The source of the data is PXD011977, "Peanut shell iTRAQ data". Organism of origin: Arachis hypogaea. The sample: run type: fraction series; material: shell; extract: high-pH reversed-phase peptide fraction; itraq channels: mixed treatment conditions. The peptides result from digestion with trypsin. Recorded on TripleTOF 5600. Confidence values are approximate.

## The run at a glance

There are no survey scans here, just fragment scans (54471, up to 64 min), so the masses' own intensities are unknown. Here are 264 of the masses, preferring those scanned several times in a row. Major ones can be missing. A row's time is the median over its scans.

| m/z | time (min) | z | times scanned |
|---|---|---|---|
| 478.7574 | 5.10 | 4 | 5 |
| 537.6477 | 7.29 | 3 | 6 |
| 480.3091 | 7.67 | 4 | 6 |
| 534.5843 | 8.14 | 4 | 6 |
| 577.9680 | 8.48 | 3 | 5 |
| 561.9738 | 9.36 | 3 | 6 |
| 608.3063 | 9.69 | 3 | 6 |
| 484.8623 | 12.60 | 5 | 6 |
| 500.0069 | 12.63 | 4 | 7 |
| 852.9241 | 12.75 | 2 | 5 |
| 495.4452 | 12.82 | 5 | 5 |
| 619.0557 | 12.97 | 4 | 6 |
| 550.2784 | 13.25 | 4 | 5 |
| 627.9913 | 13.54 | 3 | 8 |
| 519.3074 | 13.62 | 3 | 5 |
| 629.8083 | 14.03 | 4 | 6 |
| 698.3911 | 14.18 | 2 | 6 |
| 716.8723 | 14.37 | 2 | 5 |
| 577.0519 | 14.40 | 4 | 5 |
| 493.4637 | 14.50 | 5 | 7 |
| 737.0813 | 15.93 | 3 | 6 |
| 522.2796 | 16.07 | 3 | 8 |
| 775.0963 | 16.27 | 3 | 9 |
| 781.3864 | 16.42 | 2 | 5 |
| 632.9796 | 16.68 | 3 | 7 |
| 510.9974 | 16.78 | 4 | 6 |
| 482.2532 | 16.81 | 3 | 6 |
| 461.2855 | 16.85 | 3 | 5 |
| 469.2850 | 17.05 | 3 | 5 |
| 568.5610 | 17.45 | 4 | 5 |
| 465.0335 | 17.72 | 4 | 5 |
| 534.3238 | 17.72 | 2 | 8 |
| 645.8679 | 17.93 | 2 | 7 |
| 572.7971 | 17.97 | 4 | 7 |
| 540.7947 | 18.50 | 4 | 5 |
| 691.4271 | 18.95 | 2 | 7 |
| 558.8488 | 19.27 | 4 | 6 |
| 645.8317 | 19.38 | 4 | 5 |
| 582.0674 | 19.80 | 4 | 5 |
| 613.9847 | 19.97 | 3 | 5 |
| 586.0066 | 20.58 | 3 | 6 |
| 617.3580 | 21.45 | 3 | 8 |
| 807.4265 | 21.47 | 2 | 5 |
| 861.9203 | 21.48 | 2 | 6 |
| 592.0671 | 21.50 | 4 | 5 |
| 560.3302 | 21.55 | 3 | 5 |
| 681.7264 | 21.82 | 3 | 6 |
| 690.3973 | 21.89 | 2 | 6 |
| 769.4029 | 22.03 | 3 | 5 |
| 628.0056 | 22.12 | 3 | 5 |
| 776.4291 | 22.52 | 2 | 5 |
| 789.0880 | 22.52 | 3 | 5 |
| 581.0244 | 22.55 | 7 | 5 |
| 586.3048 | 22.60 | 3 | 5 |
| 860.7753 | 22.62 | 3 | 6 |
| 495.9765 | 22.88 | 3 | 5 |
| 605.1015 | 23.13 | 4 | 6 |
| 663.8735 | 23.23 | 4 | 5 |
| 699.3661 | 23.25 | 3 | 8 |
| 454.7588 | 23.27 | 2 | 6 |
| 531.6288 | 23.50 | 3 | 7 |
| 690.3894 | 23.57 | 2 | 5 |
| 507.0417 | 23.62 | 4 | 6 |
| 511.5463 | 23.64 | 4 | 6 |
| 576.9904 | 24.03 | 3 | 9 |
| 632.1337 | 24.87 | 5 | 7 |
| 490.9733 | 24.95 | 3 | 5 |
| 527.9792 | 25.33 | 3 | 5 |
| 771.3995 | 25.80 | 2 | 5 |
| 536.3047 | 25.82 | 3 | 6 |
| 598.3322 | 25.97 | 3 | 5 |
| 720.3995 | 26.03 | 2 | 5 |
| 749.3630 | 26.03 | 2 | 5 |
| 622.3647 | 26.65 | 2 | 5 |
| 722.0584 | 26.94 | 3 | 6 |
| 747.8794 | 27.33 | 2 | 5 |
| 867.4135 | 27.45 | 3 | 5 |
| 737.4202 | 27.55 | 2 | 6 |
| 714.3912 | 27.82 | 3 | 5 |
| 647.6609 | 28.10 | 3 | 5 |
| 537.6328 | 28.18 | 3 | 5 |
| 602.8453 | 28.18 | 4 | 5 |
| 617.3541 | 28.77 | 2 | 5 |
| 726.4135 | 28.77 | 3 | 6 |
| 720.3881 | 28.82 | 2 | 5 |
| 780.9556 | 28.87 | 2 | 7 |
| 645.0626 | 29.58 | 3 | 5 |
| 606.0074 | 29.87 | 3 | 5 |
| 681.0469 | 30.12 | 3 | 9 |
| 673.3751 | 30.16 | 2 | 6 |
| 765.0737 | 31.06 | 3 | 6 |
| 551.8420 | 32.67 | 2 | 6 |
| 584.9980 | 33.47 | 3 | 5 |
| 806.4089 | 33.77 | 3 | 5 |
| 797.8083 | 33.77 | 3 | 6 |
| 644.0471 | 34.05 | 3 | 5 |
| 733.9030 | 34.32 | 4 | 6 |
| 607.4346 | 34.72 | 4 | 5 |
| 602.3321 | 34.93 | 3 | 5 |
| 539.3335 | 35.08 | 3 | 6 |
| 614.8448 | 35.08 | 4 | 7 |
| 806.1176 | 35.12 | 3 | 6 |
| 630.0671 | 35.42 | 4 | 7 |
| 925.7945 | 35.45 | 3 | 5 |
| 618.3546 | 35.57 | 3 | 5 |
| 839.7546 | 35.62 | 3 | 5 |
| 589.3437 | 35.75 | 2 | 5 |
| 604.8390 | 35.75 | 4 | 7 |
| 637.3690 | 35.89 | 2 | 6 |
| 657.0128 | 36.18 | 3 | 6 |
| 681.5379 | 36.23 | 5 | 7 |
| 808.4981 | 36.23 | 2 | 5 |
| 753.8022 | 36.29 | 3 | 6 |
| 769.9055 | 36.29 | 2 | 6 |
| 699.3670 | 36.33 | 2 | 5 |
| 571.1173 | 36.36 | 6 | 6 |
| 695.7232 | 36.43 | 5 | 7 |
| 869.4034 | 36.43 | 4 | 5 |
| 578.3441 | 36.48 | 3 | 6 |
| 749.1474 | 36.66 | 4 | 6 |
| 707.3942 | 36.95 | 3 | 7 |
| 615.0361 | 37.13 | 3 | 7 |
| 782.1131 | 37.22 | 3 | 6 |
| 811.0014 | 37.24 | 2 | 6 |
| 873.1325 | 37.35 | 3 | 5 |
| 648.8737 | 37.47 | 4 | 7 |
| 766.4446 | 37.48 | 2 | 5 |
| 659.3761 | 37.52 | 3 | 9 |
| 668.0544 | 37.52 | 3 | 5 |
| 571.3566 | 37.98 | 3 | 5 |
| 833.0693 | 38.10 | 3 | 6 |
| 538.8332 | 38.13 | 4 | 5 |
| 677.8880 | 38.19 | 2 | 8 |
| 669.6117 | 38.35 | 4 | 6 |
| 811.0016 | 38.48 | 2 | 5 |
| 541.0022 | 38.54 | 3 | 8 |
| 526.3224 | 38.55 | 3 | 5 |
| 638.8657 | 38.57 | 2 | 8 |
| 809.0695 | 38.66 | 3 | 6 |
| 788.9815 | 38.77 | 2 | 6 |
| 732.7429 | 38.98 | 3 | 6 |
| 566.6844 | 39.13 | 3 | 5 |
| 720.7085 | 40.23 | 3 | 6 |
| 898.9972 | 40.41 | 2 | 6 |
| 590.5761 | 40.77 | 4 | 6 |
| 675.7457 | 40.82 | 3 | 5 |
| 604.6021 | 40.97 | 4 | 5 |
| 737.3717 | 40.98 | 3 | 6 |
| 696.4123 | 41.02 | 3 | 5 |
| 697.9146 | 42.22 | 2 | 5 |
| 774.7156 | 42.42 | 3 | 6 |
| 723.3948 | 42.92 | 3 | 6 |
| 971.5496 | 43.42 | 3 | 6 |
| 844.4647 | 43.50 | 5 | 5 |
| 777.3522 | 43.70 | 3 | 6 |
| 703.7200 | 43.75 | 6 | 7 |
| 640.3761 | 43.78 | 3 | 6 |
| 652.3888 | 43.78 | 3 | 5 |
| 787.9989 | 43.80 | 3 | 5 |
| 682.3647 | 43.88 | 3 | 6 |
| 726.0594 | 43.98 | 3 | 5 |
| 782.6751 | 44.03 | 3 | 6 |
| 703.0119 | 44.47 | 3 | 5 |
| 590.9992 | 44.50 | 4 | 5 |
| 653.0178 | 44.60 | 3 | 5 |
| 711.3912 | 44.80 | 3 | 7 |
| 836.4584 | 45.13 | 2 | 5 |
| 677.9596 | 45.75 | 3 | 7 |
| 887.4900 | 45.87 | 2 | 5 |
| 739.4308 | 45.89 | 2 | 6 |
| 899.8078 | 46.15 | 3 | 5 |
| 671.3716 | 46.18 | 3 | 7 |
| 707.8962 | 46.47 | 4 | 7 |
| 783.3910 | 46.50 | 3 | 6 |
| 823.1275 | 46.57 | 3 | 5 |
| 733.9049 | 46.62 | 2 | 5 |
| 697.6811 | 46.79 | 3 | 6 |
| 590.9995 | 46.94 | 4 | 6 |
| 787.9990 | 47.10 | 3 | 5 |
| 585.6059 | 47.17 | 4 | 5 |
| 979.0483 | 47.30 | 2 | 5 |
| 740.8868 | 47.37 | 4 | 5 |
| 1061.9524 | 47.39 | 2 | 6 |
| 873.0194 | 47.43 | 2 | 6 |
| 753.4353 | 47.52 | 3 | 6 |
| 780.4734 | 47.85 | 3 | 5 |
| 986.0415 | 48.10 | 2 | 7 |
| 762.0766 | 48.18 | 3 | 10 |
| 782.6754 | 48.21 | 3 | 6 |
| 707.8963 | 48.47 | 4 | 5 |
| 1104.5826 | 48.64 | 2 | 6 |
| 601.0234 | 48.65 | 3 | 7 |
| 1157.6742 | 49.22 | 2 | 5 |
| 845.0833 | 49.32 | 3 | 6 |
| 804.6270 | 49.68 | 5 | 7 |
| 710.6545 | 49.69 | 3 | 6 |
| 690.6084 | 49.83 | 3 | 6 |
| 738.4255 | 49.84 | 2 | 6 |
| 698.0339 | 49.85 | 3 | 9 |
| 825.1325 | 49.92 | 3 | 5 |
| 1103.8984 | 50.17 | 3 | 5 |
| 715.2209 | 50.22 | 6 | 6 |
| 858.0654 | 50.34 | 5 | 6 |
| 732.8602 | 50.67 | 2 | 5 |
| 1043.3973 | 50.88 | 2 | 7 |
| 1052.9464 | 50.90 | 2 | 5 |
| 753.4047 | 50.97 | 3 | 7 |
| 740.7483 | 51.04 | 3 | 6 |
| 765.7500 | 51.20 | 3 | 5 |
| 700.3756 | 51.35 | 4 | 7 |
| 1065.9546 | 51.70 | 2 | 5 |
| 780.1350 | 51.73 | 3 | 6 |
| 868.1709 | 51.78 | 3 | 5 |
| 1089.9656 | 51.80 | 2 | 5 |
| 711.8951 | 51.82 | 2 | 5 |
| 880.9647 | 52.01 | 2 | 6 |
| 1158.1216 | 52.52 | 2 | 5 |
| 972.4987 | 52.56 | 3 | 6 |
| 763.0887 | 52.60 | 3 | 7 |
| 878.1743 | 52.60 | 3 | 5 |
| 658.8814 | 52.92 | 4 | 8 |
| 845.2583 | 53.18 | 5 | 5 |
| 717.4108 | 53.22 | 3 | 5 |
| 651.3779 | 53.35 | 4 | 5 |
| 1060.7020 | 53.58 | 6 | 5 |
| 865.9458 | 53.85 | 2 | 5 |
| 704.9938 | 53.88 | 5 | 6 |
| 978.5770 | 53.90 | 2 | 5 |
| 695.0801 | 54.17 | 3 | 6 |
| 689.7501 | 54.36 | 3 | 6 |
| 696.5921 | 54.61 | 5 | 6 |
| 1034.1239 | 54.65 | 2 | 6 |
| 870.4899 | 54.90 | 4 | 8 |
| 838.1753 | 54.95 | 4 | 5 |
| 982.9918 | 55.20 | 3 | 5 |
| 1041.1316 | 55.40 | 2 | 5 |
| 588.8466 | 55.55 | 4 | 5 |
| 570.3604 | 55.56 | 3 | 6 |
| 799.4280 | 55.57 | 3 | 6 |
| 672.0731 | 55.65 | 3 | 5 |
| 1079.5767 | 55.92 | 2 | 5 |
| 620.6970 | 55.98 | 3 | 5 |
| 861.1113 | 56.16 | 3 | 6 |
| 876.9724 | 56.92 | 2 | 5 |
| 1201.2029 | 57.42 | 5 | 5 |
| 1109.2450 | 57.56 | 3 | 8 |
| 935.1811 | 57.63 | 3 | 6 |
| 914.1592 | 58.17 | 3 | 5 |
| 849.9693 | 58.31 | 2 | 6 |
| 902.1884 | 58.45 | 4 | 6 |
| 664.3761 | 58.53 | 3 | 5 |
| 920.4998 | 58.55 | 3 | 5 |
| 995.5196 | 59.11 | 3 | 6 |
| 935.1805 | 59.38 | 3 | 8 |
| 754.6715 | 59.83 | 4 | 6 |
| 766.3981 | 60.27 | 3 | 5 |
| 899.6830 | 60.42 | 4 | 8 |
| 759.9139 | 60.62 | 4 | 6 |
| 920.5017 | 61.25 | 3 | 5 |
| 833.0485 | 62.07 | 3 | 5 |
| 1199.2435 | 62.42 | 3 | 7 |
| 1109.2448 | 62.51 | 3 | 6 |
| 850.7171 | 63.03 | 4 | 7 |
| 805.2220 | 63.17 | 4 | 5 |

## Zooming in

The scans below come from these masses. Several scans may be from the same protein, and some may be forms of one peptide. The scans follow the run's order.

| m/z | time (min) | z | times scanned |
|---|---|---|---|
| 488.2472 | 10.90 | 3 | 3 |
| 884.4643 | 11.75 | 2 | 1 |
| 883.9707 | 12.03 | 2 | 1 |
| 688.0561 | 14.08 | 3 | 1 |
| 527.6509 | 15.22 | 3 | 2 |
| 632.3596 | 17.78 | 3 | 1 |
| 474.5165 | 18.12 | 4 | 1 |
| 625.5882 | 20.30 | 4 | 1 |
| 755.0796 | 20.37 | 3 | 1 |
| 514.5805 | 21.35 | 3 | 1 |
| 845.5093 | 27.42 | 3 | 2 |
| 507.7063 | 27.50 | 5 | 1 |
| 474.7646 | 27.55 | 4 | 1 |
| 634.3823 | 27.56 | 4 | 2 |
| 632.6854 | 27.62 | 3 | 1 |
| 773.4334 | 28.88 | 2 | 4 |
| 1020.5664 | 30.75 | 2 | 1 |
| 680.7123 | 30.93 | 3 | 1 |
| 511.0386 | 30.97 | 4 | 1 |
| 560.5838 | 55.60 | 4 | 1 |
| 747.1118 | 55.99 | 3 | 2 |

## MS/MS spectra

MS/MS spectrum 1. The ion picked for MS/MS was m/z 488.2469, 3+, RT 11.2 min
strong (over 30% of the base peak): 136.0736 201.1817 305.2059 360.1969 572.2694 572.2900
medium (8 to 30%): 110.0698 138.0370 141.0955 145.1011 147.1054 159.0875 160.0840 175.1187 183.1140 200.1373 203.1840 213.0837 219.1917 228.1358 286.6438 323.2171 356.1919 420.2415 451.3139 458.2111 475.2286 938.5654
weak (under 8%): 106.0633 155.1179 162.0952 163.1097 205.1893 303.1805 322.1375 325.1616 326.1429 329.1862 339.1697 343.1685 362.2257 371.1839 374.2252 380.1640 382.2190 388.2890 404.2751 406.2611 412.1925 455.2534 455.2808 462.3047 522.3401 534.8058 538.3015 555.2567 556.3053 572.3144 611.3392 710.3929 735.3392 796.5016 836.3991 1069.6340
Peaks accounted for: immonium Y = 136.0736; y(1)+ = 175.1187; a(2)+ = 200.1373; b(2)+ = 228.1358; y(5)++ = 286.6438; y(2)+ = 303.1805; b(3)-NH3+ = 339.1697; y(3)-NH3+ = 343.1685; b(3)+ = 356.1919; y(3)+ = 360.1969; b(4)+ = 455.2534; y(4)+ = 475.2286; b(5)-H2O+ = 538.3015; y(5)-NH3+ = 555.2567; b(5)+ = 556.3053; y(5)+ = 572.2694; b(7)-H2O+ = 710.3929; y(6)+ = 735.3392; y(7)+ = 836.3991
Call: NLQVTATYPDGQR [99%]
From: Legume lectin domain-containing protein (Ahy_A09g041438, A0A445BCR7)

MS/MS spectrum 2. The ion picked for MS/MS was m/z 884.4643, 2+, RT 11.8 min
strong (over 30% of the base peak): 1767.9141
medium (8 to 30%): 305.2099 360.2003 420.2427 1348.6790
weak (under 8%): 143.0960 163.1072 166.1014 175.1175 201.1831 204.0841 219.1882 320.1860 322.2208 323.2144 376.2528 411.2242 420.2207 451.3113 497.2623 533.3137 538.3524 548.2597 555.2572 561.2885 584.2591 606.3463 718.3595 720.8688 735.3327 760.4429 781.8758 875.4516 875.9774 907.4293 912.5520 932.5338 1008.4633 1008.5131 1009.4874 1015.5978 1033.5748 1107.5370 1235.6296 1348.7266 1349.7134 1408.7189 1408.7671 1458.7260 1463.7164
Against scan 1, this peptide measures about 305.20 Da heavier. Recurring here: that scan's y(1)+, y(3)+ and y(6)+. Shifted by that mass: that scan's b(4)+ to 760.4429.
Peaks accounted for: y(1)+ = 175.1175; intact tag = 305.2099; y(3)+ = 360.2003; b(1)+ = 420.2427; b(2)+ = 533.3137; y(5)-NH3+ = 555.2572; y(6)+ = 735.3327; b(4)+ = 760.4429; p-H2O++ = 875.4516; y(8)+ = 907.4293; b(6)+ = 932.5338; y(9)+ = 1008.4633; b(7)+ = 1033.5748; y(10)+ = 1107.5370; y(12)+ = 1348.6790; b(10)+ = 1408.7189; p+ = 1767.9141
Call: [iTRAQ8plex]-N[Deamidated]LQVTATYPDGQR [99%]
From: Legume lectin domain-containing protein (Ahy_A09g041438, A0A445BCR7)

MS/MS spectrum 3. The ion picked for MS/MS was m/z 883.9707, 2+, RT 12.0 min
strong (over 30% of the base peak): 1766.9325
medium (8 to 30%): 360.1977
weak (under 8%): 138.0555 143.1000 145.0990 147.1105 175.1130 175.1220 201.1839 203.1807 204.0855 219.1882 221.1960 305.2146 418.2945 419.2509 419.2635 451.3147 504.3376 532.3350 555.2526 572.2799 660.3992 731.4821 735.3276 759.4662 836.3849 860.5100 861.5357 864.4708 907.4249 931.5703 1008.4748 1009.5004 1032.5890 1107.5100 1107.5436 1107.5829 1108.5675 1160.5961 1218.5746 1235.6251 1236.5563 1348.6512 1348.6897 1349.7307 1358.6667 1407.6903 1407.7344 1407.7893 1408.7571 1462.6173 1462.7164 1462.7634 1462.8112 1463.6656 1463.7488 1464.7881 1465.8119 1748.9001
Compared with scan 1, this peptide measures about 304.21 Da heavier. Recurring here: scan 1's y(1)+, y(3)+, y(5)+, y(6)+ and y(7)+. Moved by the same mass: scan 1's b(2)+ to 532.3350, b(3)+ to 660.3992, b(4)+ to 759.4662, b(5)+ to 860.5100.
Peaks accounted for: y(1)+ = 175.1220; intact tag = 305.2146; y(3)+ = 360.1977; b(1)+ = 419.2509; a(2)+ = 504.3376; b(2)+ = 532.3350; y(5)-NH3+ = 555.2526; y(5)+ = 572.2799; b(3)+ = 660.3992; y(6)+ = 735.3276; b(4)+ = 759.4662; y(7)+ = 836.3849; b(5)+ = 860.5100; y(8)+ = 907.4249; y(9)+ = 1008.4748; b(7)+ = 1032.5890; y(10)+ = 1107.5436; y(11)-NH3+ = 1218.5746; y(11)+ = 1235.6251; y(12)+ = 1348.6897; b(10)+ = 1407.7344; b(11)+ = 1464.7881; p+ = 1766.9325
Call: [iTRAQ8plex]-NLQVTATYPDGQR [99%]
From: Legume lectin domain-containing protein (Ahy_A09g041438, A0A445BCR7)

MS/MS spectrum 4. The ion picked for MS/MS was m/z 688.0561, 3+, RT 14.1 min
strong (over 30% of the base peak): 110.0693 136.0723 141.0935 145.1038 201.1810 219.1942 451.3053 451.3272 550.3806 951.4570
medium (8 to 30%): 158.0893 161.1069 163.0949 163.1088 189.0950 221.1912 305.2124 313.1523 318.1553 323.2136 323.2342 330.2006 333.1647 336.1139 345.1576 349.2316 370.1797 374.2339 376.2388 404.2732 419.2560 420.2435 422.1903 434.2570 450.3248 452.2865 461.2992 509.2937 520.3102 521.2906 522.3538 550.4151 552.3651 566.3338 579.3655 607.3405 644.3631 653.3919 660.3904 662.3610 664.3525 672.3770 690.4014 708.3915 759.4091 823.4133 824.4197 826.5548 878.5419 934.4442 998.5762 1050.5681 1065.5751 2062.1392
Peaks accounted for: intact tag = 305.2124; b(1)+ = 419.2560; b(2)+ = 520.3102; y(2)+ = 550.3806; b(3)+ = 607.3405; b(4)+ = 708.3915; b(5)+ = 823.4133; b(6)-NH3+ = 934.4442; b(6)+ = 951.4570; y(6)+ = 998.5762; p+ = 2062.1392
Call: [iTRAQ8plex]-NTSTN[Deamidated]QIN[Deamidated]GYIVK[iTRAQ8plex] [50%]; [iTRAQ8plex]-NTSTN[Deamidated]QINGYIVK[iTRAQ8plex] picked at isotope +1 [25%]
A deamidated peptide is hard to tell from a heavier isotope of the unmodified one.
From: Acyl-coenzyme A oxidase 4, peroxisomal (Ahy_B02g061219, A0A445AKC8), if the peptide is right

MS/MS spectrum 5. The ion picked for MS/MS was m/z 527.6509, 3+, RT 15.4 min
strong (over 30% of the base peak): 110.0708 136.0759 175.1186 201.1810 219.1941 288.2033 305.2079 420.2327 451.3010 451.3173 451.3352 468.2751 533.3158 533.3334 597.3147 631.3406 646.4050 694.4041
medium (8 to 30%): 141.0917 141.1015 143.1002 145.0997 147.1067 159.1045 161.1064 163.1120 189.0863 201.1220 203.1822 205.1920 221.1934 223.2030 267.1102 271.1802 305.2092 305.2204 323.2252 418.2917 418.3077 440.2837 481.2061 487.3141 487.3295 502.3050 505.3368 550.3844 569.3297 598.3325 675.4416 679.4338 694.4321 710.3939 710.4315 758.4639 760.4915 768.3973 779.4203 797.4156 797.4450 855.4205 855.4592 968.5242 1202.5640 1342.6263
Peaks accounted for: intact tag = 305.2092; b(1)+ = 420.2327; y(1)+ = 451.3173; y(6)++ = 468.2751; a(2)+ = 505.3368; b(2)+ = 533.3158; b(3)+ = 646.4050; y(4)+ = 694.4041
Call: [iTRAQ8plex]-N[Deamidated]LILQGDAK[iTRAQ8plex] [95%]
From: Legume lectin domain-containing protein (Ahy_A09g041438, A0A445BCR7)

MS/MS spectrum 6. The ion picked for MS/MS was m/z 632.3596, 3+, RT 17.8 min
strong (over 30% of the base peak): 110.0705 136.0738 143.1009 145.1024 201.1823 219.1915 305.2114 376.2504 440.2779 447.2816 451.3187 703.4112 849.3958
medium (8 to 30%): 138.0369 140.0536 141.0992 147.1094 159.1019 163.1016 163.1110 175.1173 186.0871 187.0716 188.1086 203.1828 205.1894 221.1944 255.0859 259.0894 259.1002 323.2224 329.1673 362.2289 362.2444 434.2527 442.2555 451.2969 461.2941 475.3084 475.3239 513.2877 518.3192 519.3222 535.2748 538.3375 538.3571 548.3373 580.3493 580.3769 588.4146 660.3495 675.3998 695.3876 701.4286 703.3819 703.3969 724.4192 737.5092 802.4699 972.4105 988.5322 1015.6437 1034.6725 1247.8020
Peaks accounted for: intact tag = 305.2114; b(1)+ = 376.2504; b(2)+ = 447.2816; y(1)+ = 451.3187; b(3)+ = 518.3192; y(2)+ = 580.3493; a(5)+ = 675.3998; b(5)+ = 703.3969; b(6)+ = 802.4699; b(8)+ = 988.5322
Call: [iTRAQ8plex]-AAANAVGEVDLEK[iTRAQ8plex] [99%]
From: RNA helicase (Ahy_A03g013368, A0A445DVI1)

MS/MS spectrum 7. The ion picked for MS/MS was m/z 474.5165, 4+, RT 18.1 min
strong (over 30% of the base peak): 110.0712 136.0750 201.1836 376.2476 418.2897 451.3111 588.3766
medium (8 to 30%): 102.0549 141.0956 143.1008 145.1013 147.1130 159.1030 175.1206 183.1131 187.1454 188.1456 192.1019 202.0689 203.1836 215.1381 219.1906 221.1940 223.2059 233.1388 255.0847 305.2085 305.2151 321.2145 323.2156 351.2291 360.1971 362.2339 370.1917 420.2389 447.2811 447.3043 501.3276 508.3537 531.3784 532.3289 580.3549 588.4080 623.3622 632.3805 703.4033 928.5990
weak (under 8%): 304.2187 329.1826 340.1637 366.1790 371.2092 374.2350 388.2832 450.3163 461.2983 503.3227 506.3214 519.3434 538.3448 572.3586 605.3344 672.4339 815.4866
Same neutral mass as scan 6, in a different charge state and at about the same time. Recurring here: scan 6's b(1)+, b(2)+, b(5)+, y(1)+ and y(2)+.
Peaks accounted for: immonium E = 102.0549; intact tag = 305.2085; b(1)+ = 376.2476; b(2)+ = 447.2811; y(1)+ = 451.3111; y(2)+ = 580.3549; y(9)-H2O++ = 623.3622; b(5)+ = 703.4033
Call: [iTRAQ8plex]-AAANAVGEVDLEK[iTRAQ8plex] [65%]
From: RNA helicase (Ahy_A03g013368, A0A445DVI1), if the peptide is right

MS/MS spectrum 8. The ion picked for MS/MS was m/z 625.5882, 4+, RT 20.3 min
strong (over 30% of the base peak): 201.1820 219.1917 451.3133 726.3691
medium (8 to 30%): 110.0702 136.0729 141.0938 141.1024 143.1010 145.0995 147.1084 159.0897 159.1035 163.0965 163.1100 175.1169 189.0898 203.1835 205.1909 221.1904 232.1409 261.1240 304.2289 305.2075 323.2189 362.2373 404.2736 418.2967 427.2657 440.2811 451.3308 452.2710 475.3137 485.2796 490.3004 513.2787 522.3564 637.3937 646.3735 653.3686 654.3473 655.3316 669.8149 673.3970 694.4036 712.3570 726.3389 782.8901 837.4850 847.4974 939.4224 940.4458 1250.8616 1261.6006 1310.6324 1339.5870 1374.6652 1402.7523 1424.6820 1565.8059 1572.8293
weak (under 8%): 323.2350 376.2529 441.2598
Peaks accounted for: y(1)+ = 451.3133; y(2)+ = 522.3564; y(3)+ = 637.3937; b(8)++ = 669.8149; y(4)+ = 694.4036; b(9)++ = 726.3691; b(10)++ = 782.8901; b(5)+ = 939.4224
Call: [iTRAQ8plex]-FEQDDERNLILQGDAK[iTRAQ8plex] [99%]
From: Legume lectin domain-containing protein (Ahy_A09g041438, A0A445BCR7)

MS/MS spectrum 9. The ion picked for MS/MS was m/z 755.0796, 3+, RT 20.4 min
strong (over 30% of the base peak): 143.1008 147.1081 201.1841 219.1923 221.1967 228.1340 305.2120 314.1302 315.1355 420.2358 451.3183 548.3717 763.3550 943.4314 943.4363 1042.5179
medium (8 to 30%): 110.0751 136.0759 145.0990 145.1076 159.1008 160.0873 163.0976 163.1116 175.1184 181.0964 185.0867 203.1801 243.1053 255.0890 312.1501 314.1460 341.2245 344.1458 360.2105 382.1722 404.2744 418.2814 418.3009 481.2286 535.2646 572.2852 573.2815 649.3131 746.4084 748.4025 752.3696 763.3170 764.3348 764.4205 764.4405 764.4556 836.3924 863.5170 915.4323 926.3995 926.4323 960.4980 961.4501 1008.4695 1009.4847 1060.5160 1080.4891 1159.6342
Peaks accounted for: intact tag = 305.2120; b(1)+ = 420.2358; y(1)+ = 451.3183; b(2)+ = 535.2646; y(2)+ = 548.3717; b(3)+ = 649.3131; b(4)+ = 763.3550; y(4)+ = 764.4405; y(5)+ = 863.5170; b(6)-H2O+ = 943.4363; b(6)+ = 961.4501; b(7)-H2O+ = 1042.5179; b(7)+ = 1060.5160
Call: [iTRAQ8plex]-N[Deamidated]DNNPTVVQIVDTPK[iTRAQ8plex] [99%]
From: Dirigent protein (Ahy_A08g040585, A0A445BZN7)

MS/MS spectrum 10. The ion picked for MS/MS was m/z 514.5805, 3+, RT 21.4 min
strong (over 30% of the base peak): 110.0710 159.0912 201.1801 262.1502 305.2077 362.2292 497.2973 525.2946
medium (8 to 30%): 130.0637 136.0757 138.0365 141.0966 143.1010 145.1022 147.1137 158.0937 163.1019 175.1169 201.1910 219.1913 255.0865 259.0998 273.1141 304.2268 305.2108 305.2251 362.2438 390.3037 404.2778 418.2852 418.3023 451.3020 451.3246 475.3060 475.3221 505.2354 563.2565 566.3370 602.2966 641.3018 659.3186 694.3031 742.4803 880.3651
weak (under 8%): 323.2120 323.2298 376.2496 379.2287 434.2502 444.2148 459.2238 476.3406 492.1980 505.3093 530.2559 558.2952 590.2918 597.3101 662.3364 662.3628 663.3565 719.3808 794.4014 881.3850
Peaks accounted for: immonium H = 110.0710; immonium Y = 136.0757; y(1)-NH3+ = 158.0937; immonium W = 159.0912; y(1)+ = 175.1169; y(2)+ = 262.1502; intact tag = 305.2108; b(1)+ = 362.2292; a(2)+ = 497.2973; b(2)+ = 525.2946; y(4)+ = 563.2565; b(3)+ = 662.3628; y(5)+ = 694.3031; y(6)+ = 880.3651
Call: [iTRAQ8plex]-GYHWMWDSR [99%]
From: 1,4-alpha-glucan-branching enzyme 1, chloroplastic/amyloplastic (Ahy_A06g028110, A0A445CQC8)

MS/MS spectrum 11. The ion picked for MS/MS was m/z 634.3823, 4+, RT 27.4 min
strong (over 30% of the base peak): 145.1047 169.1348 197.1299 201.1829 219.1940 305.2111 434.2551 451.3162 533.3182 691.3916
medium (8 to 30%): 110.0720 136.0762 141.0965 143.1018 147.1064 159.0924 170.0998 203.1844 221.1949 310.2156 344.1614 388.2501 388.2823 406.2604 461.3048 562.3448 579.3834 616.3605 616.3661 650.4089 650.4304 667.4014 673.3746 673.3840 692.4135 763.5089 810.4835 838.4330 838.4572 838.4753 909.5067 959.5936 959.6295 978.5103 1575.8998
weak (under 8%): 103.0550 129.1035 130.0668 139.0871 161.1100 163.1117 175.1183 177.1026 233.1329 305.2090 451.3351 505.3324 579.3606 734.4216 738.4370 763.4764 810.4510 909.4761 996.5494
Peaks accounted for: int PV-CO = 169.1348; int PV = 197.1299; intact tag = 305.2111; a(1)+ = 406.2604; b(1)+ = 434.2551; y(1)+ = 451.3162; a(2)+ = 505.3324; b(2)+ = 533.3182; y(2)-NH3+ = 562.3448; y(2)+ = 579.3834; b(3)-H2O+ = 616.3605; y(3)+ = 650.4089; b(4)-H2O+ = 673.3840; b(4)+ = 691.3916; y(4)+ = 763.5089; b(5)+ = 838.4572; b(6)+ = 909.5067; y(6)+ = 959.6295; b(7)-H2O+ = 978.5103; b(7)+ = 996.5494; b(9)+ = 1575.8998
Call: [iTRAQ8plex]-EVTGFASFK[iTRAQ8plex]PVIAQK[iTRAQ8plex] [99%]
From: Acyl-coenzyme A oxidase 4, peroxisomal (Ahy_B02g061219, A0A445AKC8)

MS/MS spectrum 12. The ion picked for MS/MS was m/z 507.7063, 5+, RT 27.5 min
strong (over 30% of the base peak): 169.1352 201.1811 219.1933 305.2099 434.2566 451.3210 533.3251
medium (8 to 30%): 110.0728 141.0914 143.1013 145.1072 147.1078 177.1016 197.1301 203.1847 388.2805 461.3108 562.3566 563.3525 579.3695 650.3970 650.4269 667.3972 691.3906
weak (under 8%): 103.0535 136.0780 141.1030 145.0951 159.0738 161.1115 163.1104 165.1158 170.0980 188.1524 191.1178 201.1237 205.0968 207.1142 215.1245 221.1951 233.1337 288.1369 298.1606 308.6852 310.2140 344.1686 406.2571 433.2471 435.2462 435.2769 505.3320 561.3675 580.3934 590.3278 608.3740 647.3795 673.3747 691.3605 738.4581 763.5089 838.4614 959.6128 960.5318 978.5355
Same neutral mass as scan 11, in a different charge state and at about the same time. Recurring here: scan 11's b(1)+, b(2)+, b(4)+, b(5)+, y(1)+, y(2)+, y(4)+ and y(6)+.
Peaks accounted for: int PVI = 310.2140; a(1)+ = 406.2571; b(1)+ = 434.2566; y(1)+ = 451.3210; a(2)+ = 505.3320; b(2)+ = 533.3251; y(2)-H2O+ = 561.3675; y(2)-NH3+ = 562.3566; y(2)+ = 579.3695; b(4)-H2O+ = 673.3747; b(4)+ = 691.3906; y(4)+ = 763.5089; b(5)+ = 838.4614; y(6)+ = 959.6128; b(7)-H2O+ = 978.5355
Call: [iTRAQ8plex]-EVTGFASFK[iTRAQ8plex]PVIAQK[iTRAQ8plex] [99%]
From: Acyl-coenzyme A oxidase 4, peroxisomal (Ahy_B02g061219, A0A445AKC8)

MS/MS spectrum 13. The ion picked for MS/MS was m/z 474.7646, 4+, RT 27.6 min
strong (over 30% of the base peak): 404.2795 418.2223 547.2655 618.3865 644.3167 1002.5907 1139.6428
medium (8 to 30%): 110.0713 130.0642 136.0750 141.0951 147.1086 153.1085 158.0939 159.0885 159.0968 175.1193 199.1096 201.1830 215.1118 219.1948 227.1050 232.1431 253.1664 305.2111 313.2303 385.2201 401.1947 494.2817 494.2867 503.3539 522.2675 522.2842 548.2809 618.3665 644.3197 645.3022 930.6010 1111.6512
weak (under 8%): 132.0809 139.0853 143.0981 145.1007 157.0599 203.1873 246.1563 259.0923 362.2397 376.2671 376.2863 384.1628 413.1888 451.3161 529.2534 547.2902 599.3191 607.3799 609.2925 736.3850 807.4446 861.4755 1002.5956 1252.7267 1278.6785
Peaks accounted for: immonium H = 110.0713; y(1)-NH3+ = 158.0939; y(1)+ = 175.1193; int PE-CO = 199.1096; y(2)-NH3+ = 215.1118; int PE = 227.1050; y(2)+ = 232.1431; intact tag = 305.2111; a(1)+ = 376.2863; int DLR = 385.2201; y(3)-NH3+ = 401.1947; b(1)+ = 404.2795; y(3)+ = 418.2223; b(2)+ = 503.3539; y(4)-H2O+ = 529.2534; y(4)+ = 547.2655; b(3)+ = 618.3665; y(5)+ = 644.3167; b(12)++ = 861.4755; b(6)+ = 1002.5907; a(7)+ = 1111.6512; b(7)+ = 1139.6428; b(8)+ = 1252.7267; y(10)+ = 1278.6785
Call: [iTRAQ8plex]-VVDLRDHLPEWGR [99%]
From: Legume lectin domain-containing protein (Ahy_A09g041438, A0A445BCR7)

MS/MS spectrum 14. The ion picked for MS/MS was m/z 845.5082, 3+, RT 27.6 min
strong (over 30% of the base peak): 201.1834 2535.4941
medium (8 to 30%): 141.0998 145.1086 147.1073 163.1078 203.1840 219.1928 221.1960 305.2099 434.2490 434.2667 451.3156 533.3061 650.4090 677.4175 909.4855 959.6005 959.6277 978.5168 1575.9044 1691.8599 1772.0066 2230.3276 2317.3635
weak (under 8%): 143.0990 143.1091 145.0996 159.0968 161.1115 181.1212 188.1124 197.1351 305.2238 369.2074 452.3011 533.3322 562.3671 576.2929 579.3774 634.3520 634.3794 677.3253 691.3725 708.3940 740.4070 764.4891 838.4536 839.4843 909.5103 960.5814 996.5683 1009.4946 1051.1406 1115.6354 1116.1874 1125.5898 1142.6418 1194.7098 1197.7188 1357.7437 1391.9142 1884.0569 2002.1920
Same neutral mass as scan 11, at another charge and at about the same time. The peaks in common include that scan's b(1)+, b(5)+, b(6)+, b(9)+, y(1)+, y(2)+, y(3)+ and y(6)+.
Peaks accounted for: intact tag = 305.2099; b(1)+ = 434.2490; y(1)+ = 451.3156; b(2)+ = 533.3322; y(2)+ = 579.3774; b(3)+ = 634.3794; y(3)+ = 650.4090; b(5)+ = 838.4536; b(6)+ = 909.5103; y(6)+ = 959.6277; b(7)-H2O+ = 978.5168; y(14)++ = 1051.1406; b(8)-H2O+ = 1125.5898; y(7)+ = 1391.9142; b(9)+ = 1575.9044; b(11)+ = 1772.0066; y(13)+ = 2002.1920
Call: [iTRAQ8plex]-EVTGFASFK[iTRAQ8plex]PVIAQK[iTRAQ8plex] [99%]
From: Acyl-coenzyme A oxidase 4, peroxisomal (Ahy_B02g061219, A0A445AKC8)

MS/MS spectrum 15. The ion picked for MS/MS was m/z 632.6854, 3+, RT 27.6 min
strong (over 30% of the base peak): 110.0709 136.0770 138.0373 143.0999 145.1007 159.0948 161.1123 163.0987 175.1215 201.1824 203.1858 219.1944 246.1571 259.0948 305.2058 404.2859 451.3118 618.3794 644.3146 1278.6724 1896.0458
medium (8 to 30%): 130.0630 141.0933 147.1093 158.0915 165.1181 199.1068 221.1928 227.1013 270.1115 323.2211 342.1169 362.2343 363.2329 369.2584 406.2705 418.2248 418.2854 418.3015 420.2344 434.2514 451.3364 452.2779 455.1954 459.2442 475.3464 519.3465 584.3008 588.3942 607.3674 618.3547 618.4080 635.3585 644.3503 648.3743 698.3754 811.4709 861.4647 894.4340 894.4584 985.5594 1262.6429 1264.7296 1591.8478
The same neutral mass as scan 13, in a different charge state and at about the same time. The peaks in common include scan 13's b(1)+, b(3)+, b(12)++, y(1)+, y(3)+, y(5)+ and y(10)+.
Peaks accounted for: immonium H = 110.0709; y(1)-NH3+ = 158.0915; y(1)+ = 175.1215; b(1)+ = 404.2859; y(3)+ = 418.2248; a(2)+ = 475.3464; b(8)-NH3++ = 618.3547; b(3)+ = 618.3794; y(5)+ = 644.3146; b(12)++ = 861.4647; y(7)+ = 894.4584; b(6)-NH3+ = 985.5594; y(10)+ = 1278.6724; p+ = 1896.0458
Call: [iTRAQ8plex]-VVDLRDHLPEWGR [99%]
From: Legume lectin domain-containing protein (Ahy_A09g041438, A0A445BCR7)

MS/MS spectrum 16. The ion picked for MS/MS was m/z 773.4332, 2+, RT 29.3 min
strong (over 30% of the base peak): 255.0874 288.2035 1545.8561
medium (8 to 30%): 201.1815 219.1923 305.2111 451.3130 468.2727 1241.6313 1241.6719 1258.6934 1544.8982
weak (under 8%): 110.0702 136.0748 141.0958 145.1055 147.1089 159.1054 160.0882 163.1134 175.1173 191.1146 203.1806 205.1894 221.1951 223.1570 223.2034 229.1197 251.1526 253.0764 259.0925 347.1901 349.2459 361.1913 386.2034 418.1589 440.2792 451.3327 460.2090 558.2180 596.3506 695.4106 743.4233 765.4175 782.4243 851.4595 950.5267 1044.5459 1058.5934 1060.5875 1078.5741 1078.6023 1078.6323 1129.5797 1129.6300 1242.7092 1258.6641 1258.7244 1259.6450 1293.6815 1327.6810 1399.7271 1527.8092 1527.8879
Peaks accounted for: immonium Y = 136.0748; y(1)+ = 175.1173; y(2)+ = 288.2035; intact tag = 305.2111; y(3)-NH3+ = 386.2034; a(1)+ = 440.2792; b(1)+ = 468.2727; b(3)+ = 695.4106; b(4)-NH3+ = 765.4175; b(4)+ = 782.4243; y(7)+ = 851.4595; y(8)+ = 950.5267; b(6)+ = 1044.5459; y(9)-H2O+ = 1060.5875; y(9)+ = 1078.6023; b(8)-NH3+ = 1241.6313; b(8)+ = 1258.6641; p+ = 1545.8561
Call: [iTRAQ8plex]-YQVSYVVDLR [99%]
From: Legume lectin domain-containing protein (Ahy_A09g041438, A0A445BCR7)

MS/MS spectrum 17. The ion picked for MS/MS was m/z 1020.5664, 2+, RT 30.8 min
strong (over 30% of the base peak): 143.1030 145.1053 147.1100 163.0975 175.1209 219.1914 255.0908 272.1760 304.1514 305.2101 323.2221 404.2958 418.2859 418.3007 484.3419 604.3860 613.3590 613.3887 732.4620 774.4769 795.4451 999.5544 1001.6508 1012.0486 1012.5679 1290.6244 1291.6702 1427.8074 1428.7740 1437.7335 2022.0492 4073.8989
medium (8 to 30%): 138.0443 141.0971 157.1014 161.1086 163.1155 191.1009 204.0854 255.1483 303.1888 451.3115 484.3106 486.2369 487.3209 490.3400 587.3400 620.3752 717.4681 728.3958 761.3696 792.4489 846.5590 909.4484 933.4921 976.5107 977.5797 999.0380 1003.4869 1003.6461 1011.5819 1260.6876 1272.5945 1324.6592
Peaks accounted for: y(1)+ = 175.1209; y(2)-NH3+ = 255.1483; y(2)+ = 272.1760; b(1)+ = 418.3007; y(5)+ = 613.3590; y(6)+ = 728.3958; b(13)++ = 933.4921; p-H2O++ = 1011.5819; p-NH3++ = 1012.0486
Call: [iTRAQ8plex]-INTYVNFRDEVLPR [85%]; [iTRAQ8plex]-INTVYNFRDEVLPR [5%]
The order of two neighbouring residues is in doubt.
From: 1,4-alpha-glucan-branching enzyme 1, chloroplastic/amyloplastic (Ahy_A06g028110, A0A445CQC8)

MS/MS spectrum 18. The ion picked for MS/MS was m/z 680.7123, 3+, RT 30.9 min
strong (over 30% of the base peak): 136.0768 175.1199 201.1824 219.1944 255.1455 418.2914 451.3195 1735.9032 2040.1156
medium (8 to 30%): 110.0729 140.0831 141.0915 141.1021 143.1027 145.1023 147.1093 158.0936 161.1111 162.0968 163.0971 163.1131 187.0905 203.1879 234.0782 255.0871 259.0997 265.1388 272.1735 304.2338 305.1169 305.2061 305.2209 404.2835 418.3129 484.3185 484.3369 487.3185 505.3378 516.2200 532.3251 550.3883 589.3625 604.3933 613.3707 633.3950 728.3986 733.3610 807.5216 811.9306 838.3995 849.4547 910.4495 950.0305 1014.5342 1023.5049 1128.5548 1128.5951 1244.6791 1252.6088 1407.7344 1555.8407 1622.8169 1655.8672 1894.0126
Same neutral mass as scan 17, in a different charge state and at about the same time. Shared peaks include that scan's b(1)+, y(1)+, y(2)+, y(5)+ and y(6)+.
Peaks accounted for: immonium Y = 136.0768; y(1)-NH3+ = 158.0936; y(1)+ = 175.1199; y(2)-NH3+ = 255.1455; y(2)+ = 272.1735; b(1)+ = 418.2914; y(4)+ = 484.3185; y(5)+ = 613.3707; b(3)+ = 633.3950; y(6)+ = 728.3986; y(13)++ = 811.9306; y(8)-NH3+ = 1014.5342; y(9)-NH3+ = 1128.5951; y(10)+ = 1244.6791; y(11)+ = 1407.7344; y(13)+ = 1622.8169; b(11)+ = 1655.8672; p+ = 2040.1156
Call: [iTRAQ8plex]-INTYVNFRDEVLPR [99%]
From: 1,4-alpha-glucan-branching enzyme 1, chloroplastic/amyloplastic (Ahy_A06g028110, A0A445CQC8)

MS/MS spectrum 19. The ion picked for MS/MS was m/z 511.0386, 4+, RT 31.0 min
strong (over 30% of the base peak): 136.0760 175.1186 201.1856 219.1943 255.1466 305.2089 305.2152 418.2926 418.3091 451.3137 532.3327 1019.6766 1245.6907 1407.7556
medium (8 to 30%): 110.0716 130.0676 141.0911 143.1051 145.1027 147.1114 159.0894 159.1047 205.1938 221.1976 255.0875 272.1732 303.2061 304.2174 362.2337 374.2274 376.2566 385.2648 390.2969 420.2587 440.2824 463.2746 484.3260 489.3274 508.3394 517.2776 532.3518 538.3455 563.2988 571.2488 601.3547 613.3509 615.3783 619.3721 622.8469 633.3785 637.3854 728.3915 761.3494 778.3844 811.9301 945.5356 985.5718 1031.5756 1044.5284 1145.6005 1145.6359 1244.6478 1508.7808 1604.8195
Peaks accounted for: immonium Y = 136.0760; y(1)+ = 175.1186; y(2)-NH3+ = 255.1466; y(2)+ = 272.1732; a(1)+ = 390.2969; b(1)+ = 418.2926; y(4)+ = 484.3260; b(2)+ = 532.3327; b(3)-H2O+ = 615.3783; y(10)++ = 622.8469; b(3)+ = 633.3785; y(6)+ = 728.3915; y(13)++ = 811.9301; y(8)+ = 1031.5756; y(9)+ = 1145.6005; y(11)+ = 1407.7556; y(12)+ = 1508.7808; y(13)-H2O+ = 1604.8195
Call: [iTRAQ8plex]-INTYVNFRDEVLPR picked at isotope +1 [99%]
From: 1,4-alpha-glucan-branching enzyme 1, chloroplastic/amyloplastic (Ahy_A06g028110, A0A445CQC8)

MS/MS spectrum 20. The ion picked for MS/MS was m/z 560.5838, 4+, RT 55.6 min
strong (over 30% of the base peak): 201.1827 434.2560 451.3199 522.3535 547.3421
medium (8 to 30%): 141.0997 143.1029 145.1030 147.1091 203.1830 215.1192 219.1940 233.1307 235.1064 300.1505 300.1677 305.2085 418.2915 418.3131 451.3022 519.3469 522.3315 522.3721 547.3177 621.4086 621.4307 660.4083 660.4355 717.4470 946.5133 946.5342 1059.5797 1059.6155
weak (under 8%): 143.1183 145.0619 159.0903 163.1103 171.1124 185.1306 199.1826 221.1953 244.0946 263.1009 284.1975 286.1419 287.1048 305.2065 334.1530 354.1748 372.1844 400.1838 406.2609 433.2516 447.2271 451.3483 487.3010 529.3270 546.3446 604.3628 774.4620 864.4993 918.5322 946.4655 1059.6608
Peaks accounted for: int LG-CO = 143.1183; int LG = 171.1124; int LA = 185.1306; int LLG = 284.1975; int N[Deamidated]GI = 286.1419; a(1)+ = 406.2609; b(1)+ = 434.2560; int LADF = 447.2271; y(1)+ = 451.3199; a(2)+ = 519.3469; y(2)+ = 522.3535; b(2)-H2O+ = 529.3270; b(2)+ = 547.3421; y(3)+ = 621.4307; b(3)+ = 660.4355; b(4)+ = 717.4470; b(5)+ = 774.4620; b(7)+ = 946.5133; b(8)+ = 1059.6155
Call: [iTRAQ8plex]-ELLGGN[Deamidated]GILADFLVAK[iTRAQ8plex] [95%]
From: Acyl-coenzyme A oxidase 4, peroxisomal (Ahy_B02g061219, A0A445AKC8)

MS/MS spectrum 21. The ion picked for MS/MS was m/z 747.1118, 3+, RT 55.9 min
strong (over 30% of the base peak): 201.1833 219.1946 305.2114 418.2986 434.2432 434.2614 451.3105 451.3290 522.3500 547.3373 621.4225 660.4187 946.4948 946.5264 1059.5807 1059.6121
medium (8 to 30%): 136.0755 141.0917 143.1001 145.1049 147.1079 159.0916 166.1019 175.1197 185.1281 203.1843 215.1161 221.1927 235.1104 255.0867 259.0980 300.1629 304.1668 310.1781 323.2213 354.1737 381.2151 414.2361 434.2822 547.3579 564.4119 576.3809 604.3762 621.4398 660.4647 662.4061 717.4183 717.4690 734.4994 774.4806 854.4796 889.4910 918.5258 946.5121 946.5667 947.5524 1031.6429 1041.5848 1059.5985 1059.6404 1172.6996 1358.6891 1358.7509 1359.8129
Same neutral mass as scan 20, at another charge and at about the same time. Recurring here: that scan's b(1)+, b(2)+, b(7)+, b(8)+, y(1)+, y(2)+ and y(3)+.
Peaks accounted for: intact tag = 305.2114; b(1)+ = 434.2614; y(1)+ = 451.3105; y(2)+ = 522.3500; b(2)+ = 547.3373; y(3)+ = 621.4225; b(3)+ = 660.4187; y(4)-NH3+ = 717.4690; y(4)+ = 734.4994; b(5)+ = 774.4806; b(6)+ = 889.4910; b(7)+ = 946.5121; b(8)-H2O+ = 1041.5848; b(8)+ = 1059.5985; b(9)+ = 1172.6996; b(11)+ = 1358.7509
Call: [iTRAQ8plex]-ELLGGN[Deamidated]GILADFLVAK[iTRAQ8plex] [98%]
From: Acyl-coenzyme A oxidase 4, peroxisomal (Ahy_B02g061219, A0A445AKC8)

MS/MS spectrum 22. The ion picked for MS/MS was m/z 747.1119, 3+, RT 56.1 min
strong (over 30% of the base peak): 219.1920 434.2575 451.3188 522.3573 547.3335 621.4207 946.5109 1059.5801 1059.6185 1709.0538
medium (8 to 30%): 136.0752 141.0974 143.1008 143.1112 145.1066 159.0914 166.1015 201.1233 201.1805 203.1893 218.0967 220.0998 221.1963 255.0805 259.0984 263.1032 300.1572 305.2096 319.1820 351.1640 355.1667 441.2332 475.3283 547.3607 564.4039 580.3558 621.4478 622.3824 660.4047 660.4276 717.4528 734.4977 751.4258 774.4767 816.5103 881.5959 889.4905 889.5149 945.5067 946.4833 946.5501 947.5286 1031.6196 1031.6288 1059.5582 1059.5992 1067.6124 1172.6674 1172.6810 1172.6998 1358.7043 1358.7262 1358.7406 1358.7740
The same precursor as scan 21 and at about the same time. The peaks in common include that scan's b(7)+, b(8)+, b(9)+, b(11)+, y(1)+, y(2)+, y(3)+ and y(4)+.
Peaks accounted for: int LAD = 300.1572; b(1)+ = 434.2575; y(1)+ = 451.3188; y(2)+ = 522.3573; b(2)+ = 547.3335; y(3)+ = 621.4207; b(3)+ = 660.4276; b(4)+ = 717.4528; y(4)+ = 734.4977; b(5)+ = 774.4767; b(6)+ = 889.4905; b(7)+ = 946.5109; b(8)+ = 1059.5992; b(9)+ = 1172.6810; b(11)+ = 1358.7406
Call: [iTRAQ8plex]-ELLGGN[Deamidated]GILADFLVAK[iTRAQ8plex] [99%]
From: Acyl-coenzyme A oxidase 4, peroxisomal (Ahy_B02g061219, A0A445AKC8)

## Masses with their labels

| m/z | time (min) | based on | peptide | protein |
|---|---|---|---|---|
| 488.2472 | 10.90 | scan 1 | NLQVTATYPDGQR | Legume lectin domain-containing protein (A0A445BCR7) |
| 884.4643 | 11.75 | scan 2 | [iTRAQ8plex]-N[Deamidated]LQVTATYPDGQR | Legume lectin domain-containing protein (A0A445BCR7) |
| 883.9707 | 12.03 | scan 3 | [iTRAQ8plex]-NLQVTATYPDGQR | Legume lectin domain-containing protein (A0A445BCR7) |
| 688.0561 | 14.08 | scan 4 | [iTRAQ8plex]-NTSTN[Deamidated]QIN[Deamidated]GYIVK[iTRAQ8plex] (uncertain) | Acyl-coenzyme A oxidase 4, peroxisomal (A0A445AKC8), if the peptide is right |
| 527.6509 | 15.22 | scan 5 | [iTRAQ8plex]-N[Deamidated]LILQGDAK[iTRAQ8plex] | Legume lectin domain-containing protein (A0A445BCR7) |
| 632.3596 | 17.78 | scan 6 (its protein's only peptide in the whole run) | [iTRAQ8plex]-AAANAVGEVDLEK[iTRAQ8plex] | RNA helicase (A0A445DVI1) (rests on one peptide) |
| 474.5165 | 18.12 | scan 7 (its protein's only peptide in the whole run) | [iTRAQ8plex]-AAANAVGEVDLEK[iTRAQ8plex] (uncertain) | RNA helicase (A0A445DVI1), if the peptide is right (rests on one peptide) |
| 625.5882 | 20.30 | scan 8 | [iTRAQ8plex]-FEQDDERNLILQGDAK[iTRAQ8plex] | Legume lectin domain-containing protein (A0A445BCR7) |
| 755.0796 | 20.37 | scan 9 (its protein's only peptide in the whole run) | [iTRAQ8plex]-N[Deamidated]DNNPTVVQIVDTPK[iTRAQ8plex] | Dirigent protein (A0A445BZN7) (rests on one peptide) |
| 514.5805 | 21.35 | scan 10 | [iTRAQ8plex]-GYHWMWDSR | 1,4-alpha-glucan-branching enzyme 1, chloroplastic/amyloplastic (A0A445CQC8) |
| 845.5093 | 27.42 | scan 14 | [iTRAQ8plex]-EVTGFASFK[iTRAQ8plex]PVIAQK[iTRAQ8plex] | Acyl-coenzyme A oxidase 4, peroxisomal (A0A445AKC8) |
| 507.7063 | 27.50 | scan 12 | [iTRAQ8plex]-EVTGFASFK[iTRAQ8plex]PVIAQK[iTRAQ8plex] | Acyl-coenzyme A oxidase 4, peroxisomal (A0A445AKC8) |
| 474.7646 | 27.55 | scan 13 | [iTRAQ8plex]-VVDLRDHLPEWGR | Legume lectin domain-containing protein (A0A445BCR7) |
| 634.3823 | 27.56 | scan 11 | [iTRAQ8plex]-EVTGFASFK[iTRAQ8plex]PVIAQK[iTRAQ8plex] | Acyl-coenzyme A oxidase 4, peroxisomal (A0A445AKC8) |
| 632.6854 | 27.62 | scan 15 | [iTRAQ8plex]-VVDLRDHLPEWGR | Legume lectin domain-containing protein (A0A445BCR7) |
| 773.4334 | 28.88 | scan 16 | [iTRAQ8plex]-YQVSYVVDLR | Legume lectin domain-containing protein (A0A445BCR7) |
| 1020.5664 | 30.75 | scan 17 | [iTRAQ8plex]-INTYVNFRDEVLPR | 1,4-alpha-glucan-branching enzyme 1, chloroplastic/amyloplastic (A0A445CQC8) |
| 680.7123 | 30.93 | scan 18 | [iTRAQ8plex]-INTYVNFRDEVLPR | 1,4-alpha-glucan-branching enzyme 1, chloroplastic/amyloplastic (A0A445CQC8) |
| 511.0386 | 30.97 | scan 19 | [iTRAQ8plex]-INTYVNFRDEVLPR picked at isotope +1 | 1,4-alpha-glucan-branching enzyme 1, chloroplastic/amyloplastic (A0A445CQC8) |
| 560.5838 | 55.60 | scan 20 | [iTRAQ8plex]-ELLGGN[Deamidated]GILADFLVAK[iTRAQ8plex] | Acyl-coenzyme A oxidase 4, peroxisomal (A0A445AKC8) |
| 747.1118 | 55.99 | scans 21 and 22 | [iTRAQ8plex]-ELLGGN[Deamidated]GILADFLVAK[iTRAQ8plex] | Acyl-coenzyme A oxidase 4, peroxisomal (A0A445AKC8) |

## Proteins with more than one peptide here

- Scans 1, 2, 3, 5, 8, 13, 15 and 16: 5 peptides of Legume lectin domain-containing protein (Ahy_A09g041438, A0A445BCR7). These scans cover residues 38-53 and 211-241 of its 281 residues.
- Scans 10, 17, 18 and 19: 2 peptides of 1,4-alpha-glucan-branching enzyme 1, chloroplastic/amyloplastic (Ahy_A06g028110, A0A445CQC8). These scans cover residues 351-364 and 455-463 of its 896 residues.
- Scans 11, 12, 14, 20, 21 and 22: 2 peptides of Acyl-coenzyme A oxidase 4, peroxisomal (Ahy_B02g061219, A0A445AKC8). These scans cover residues 381-396 and 475-489 of its 493 residues. Scan 4 may belong here too.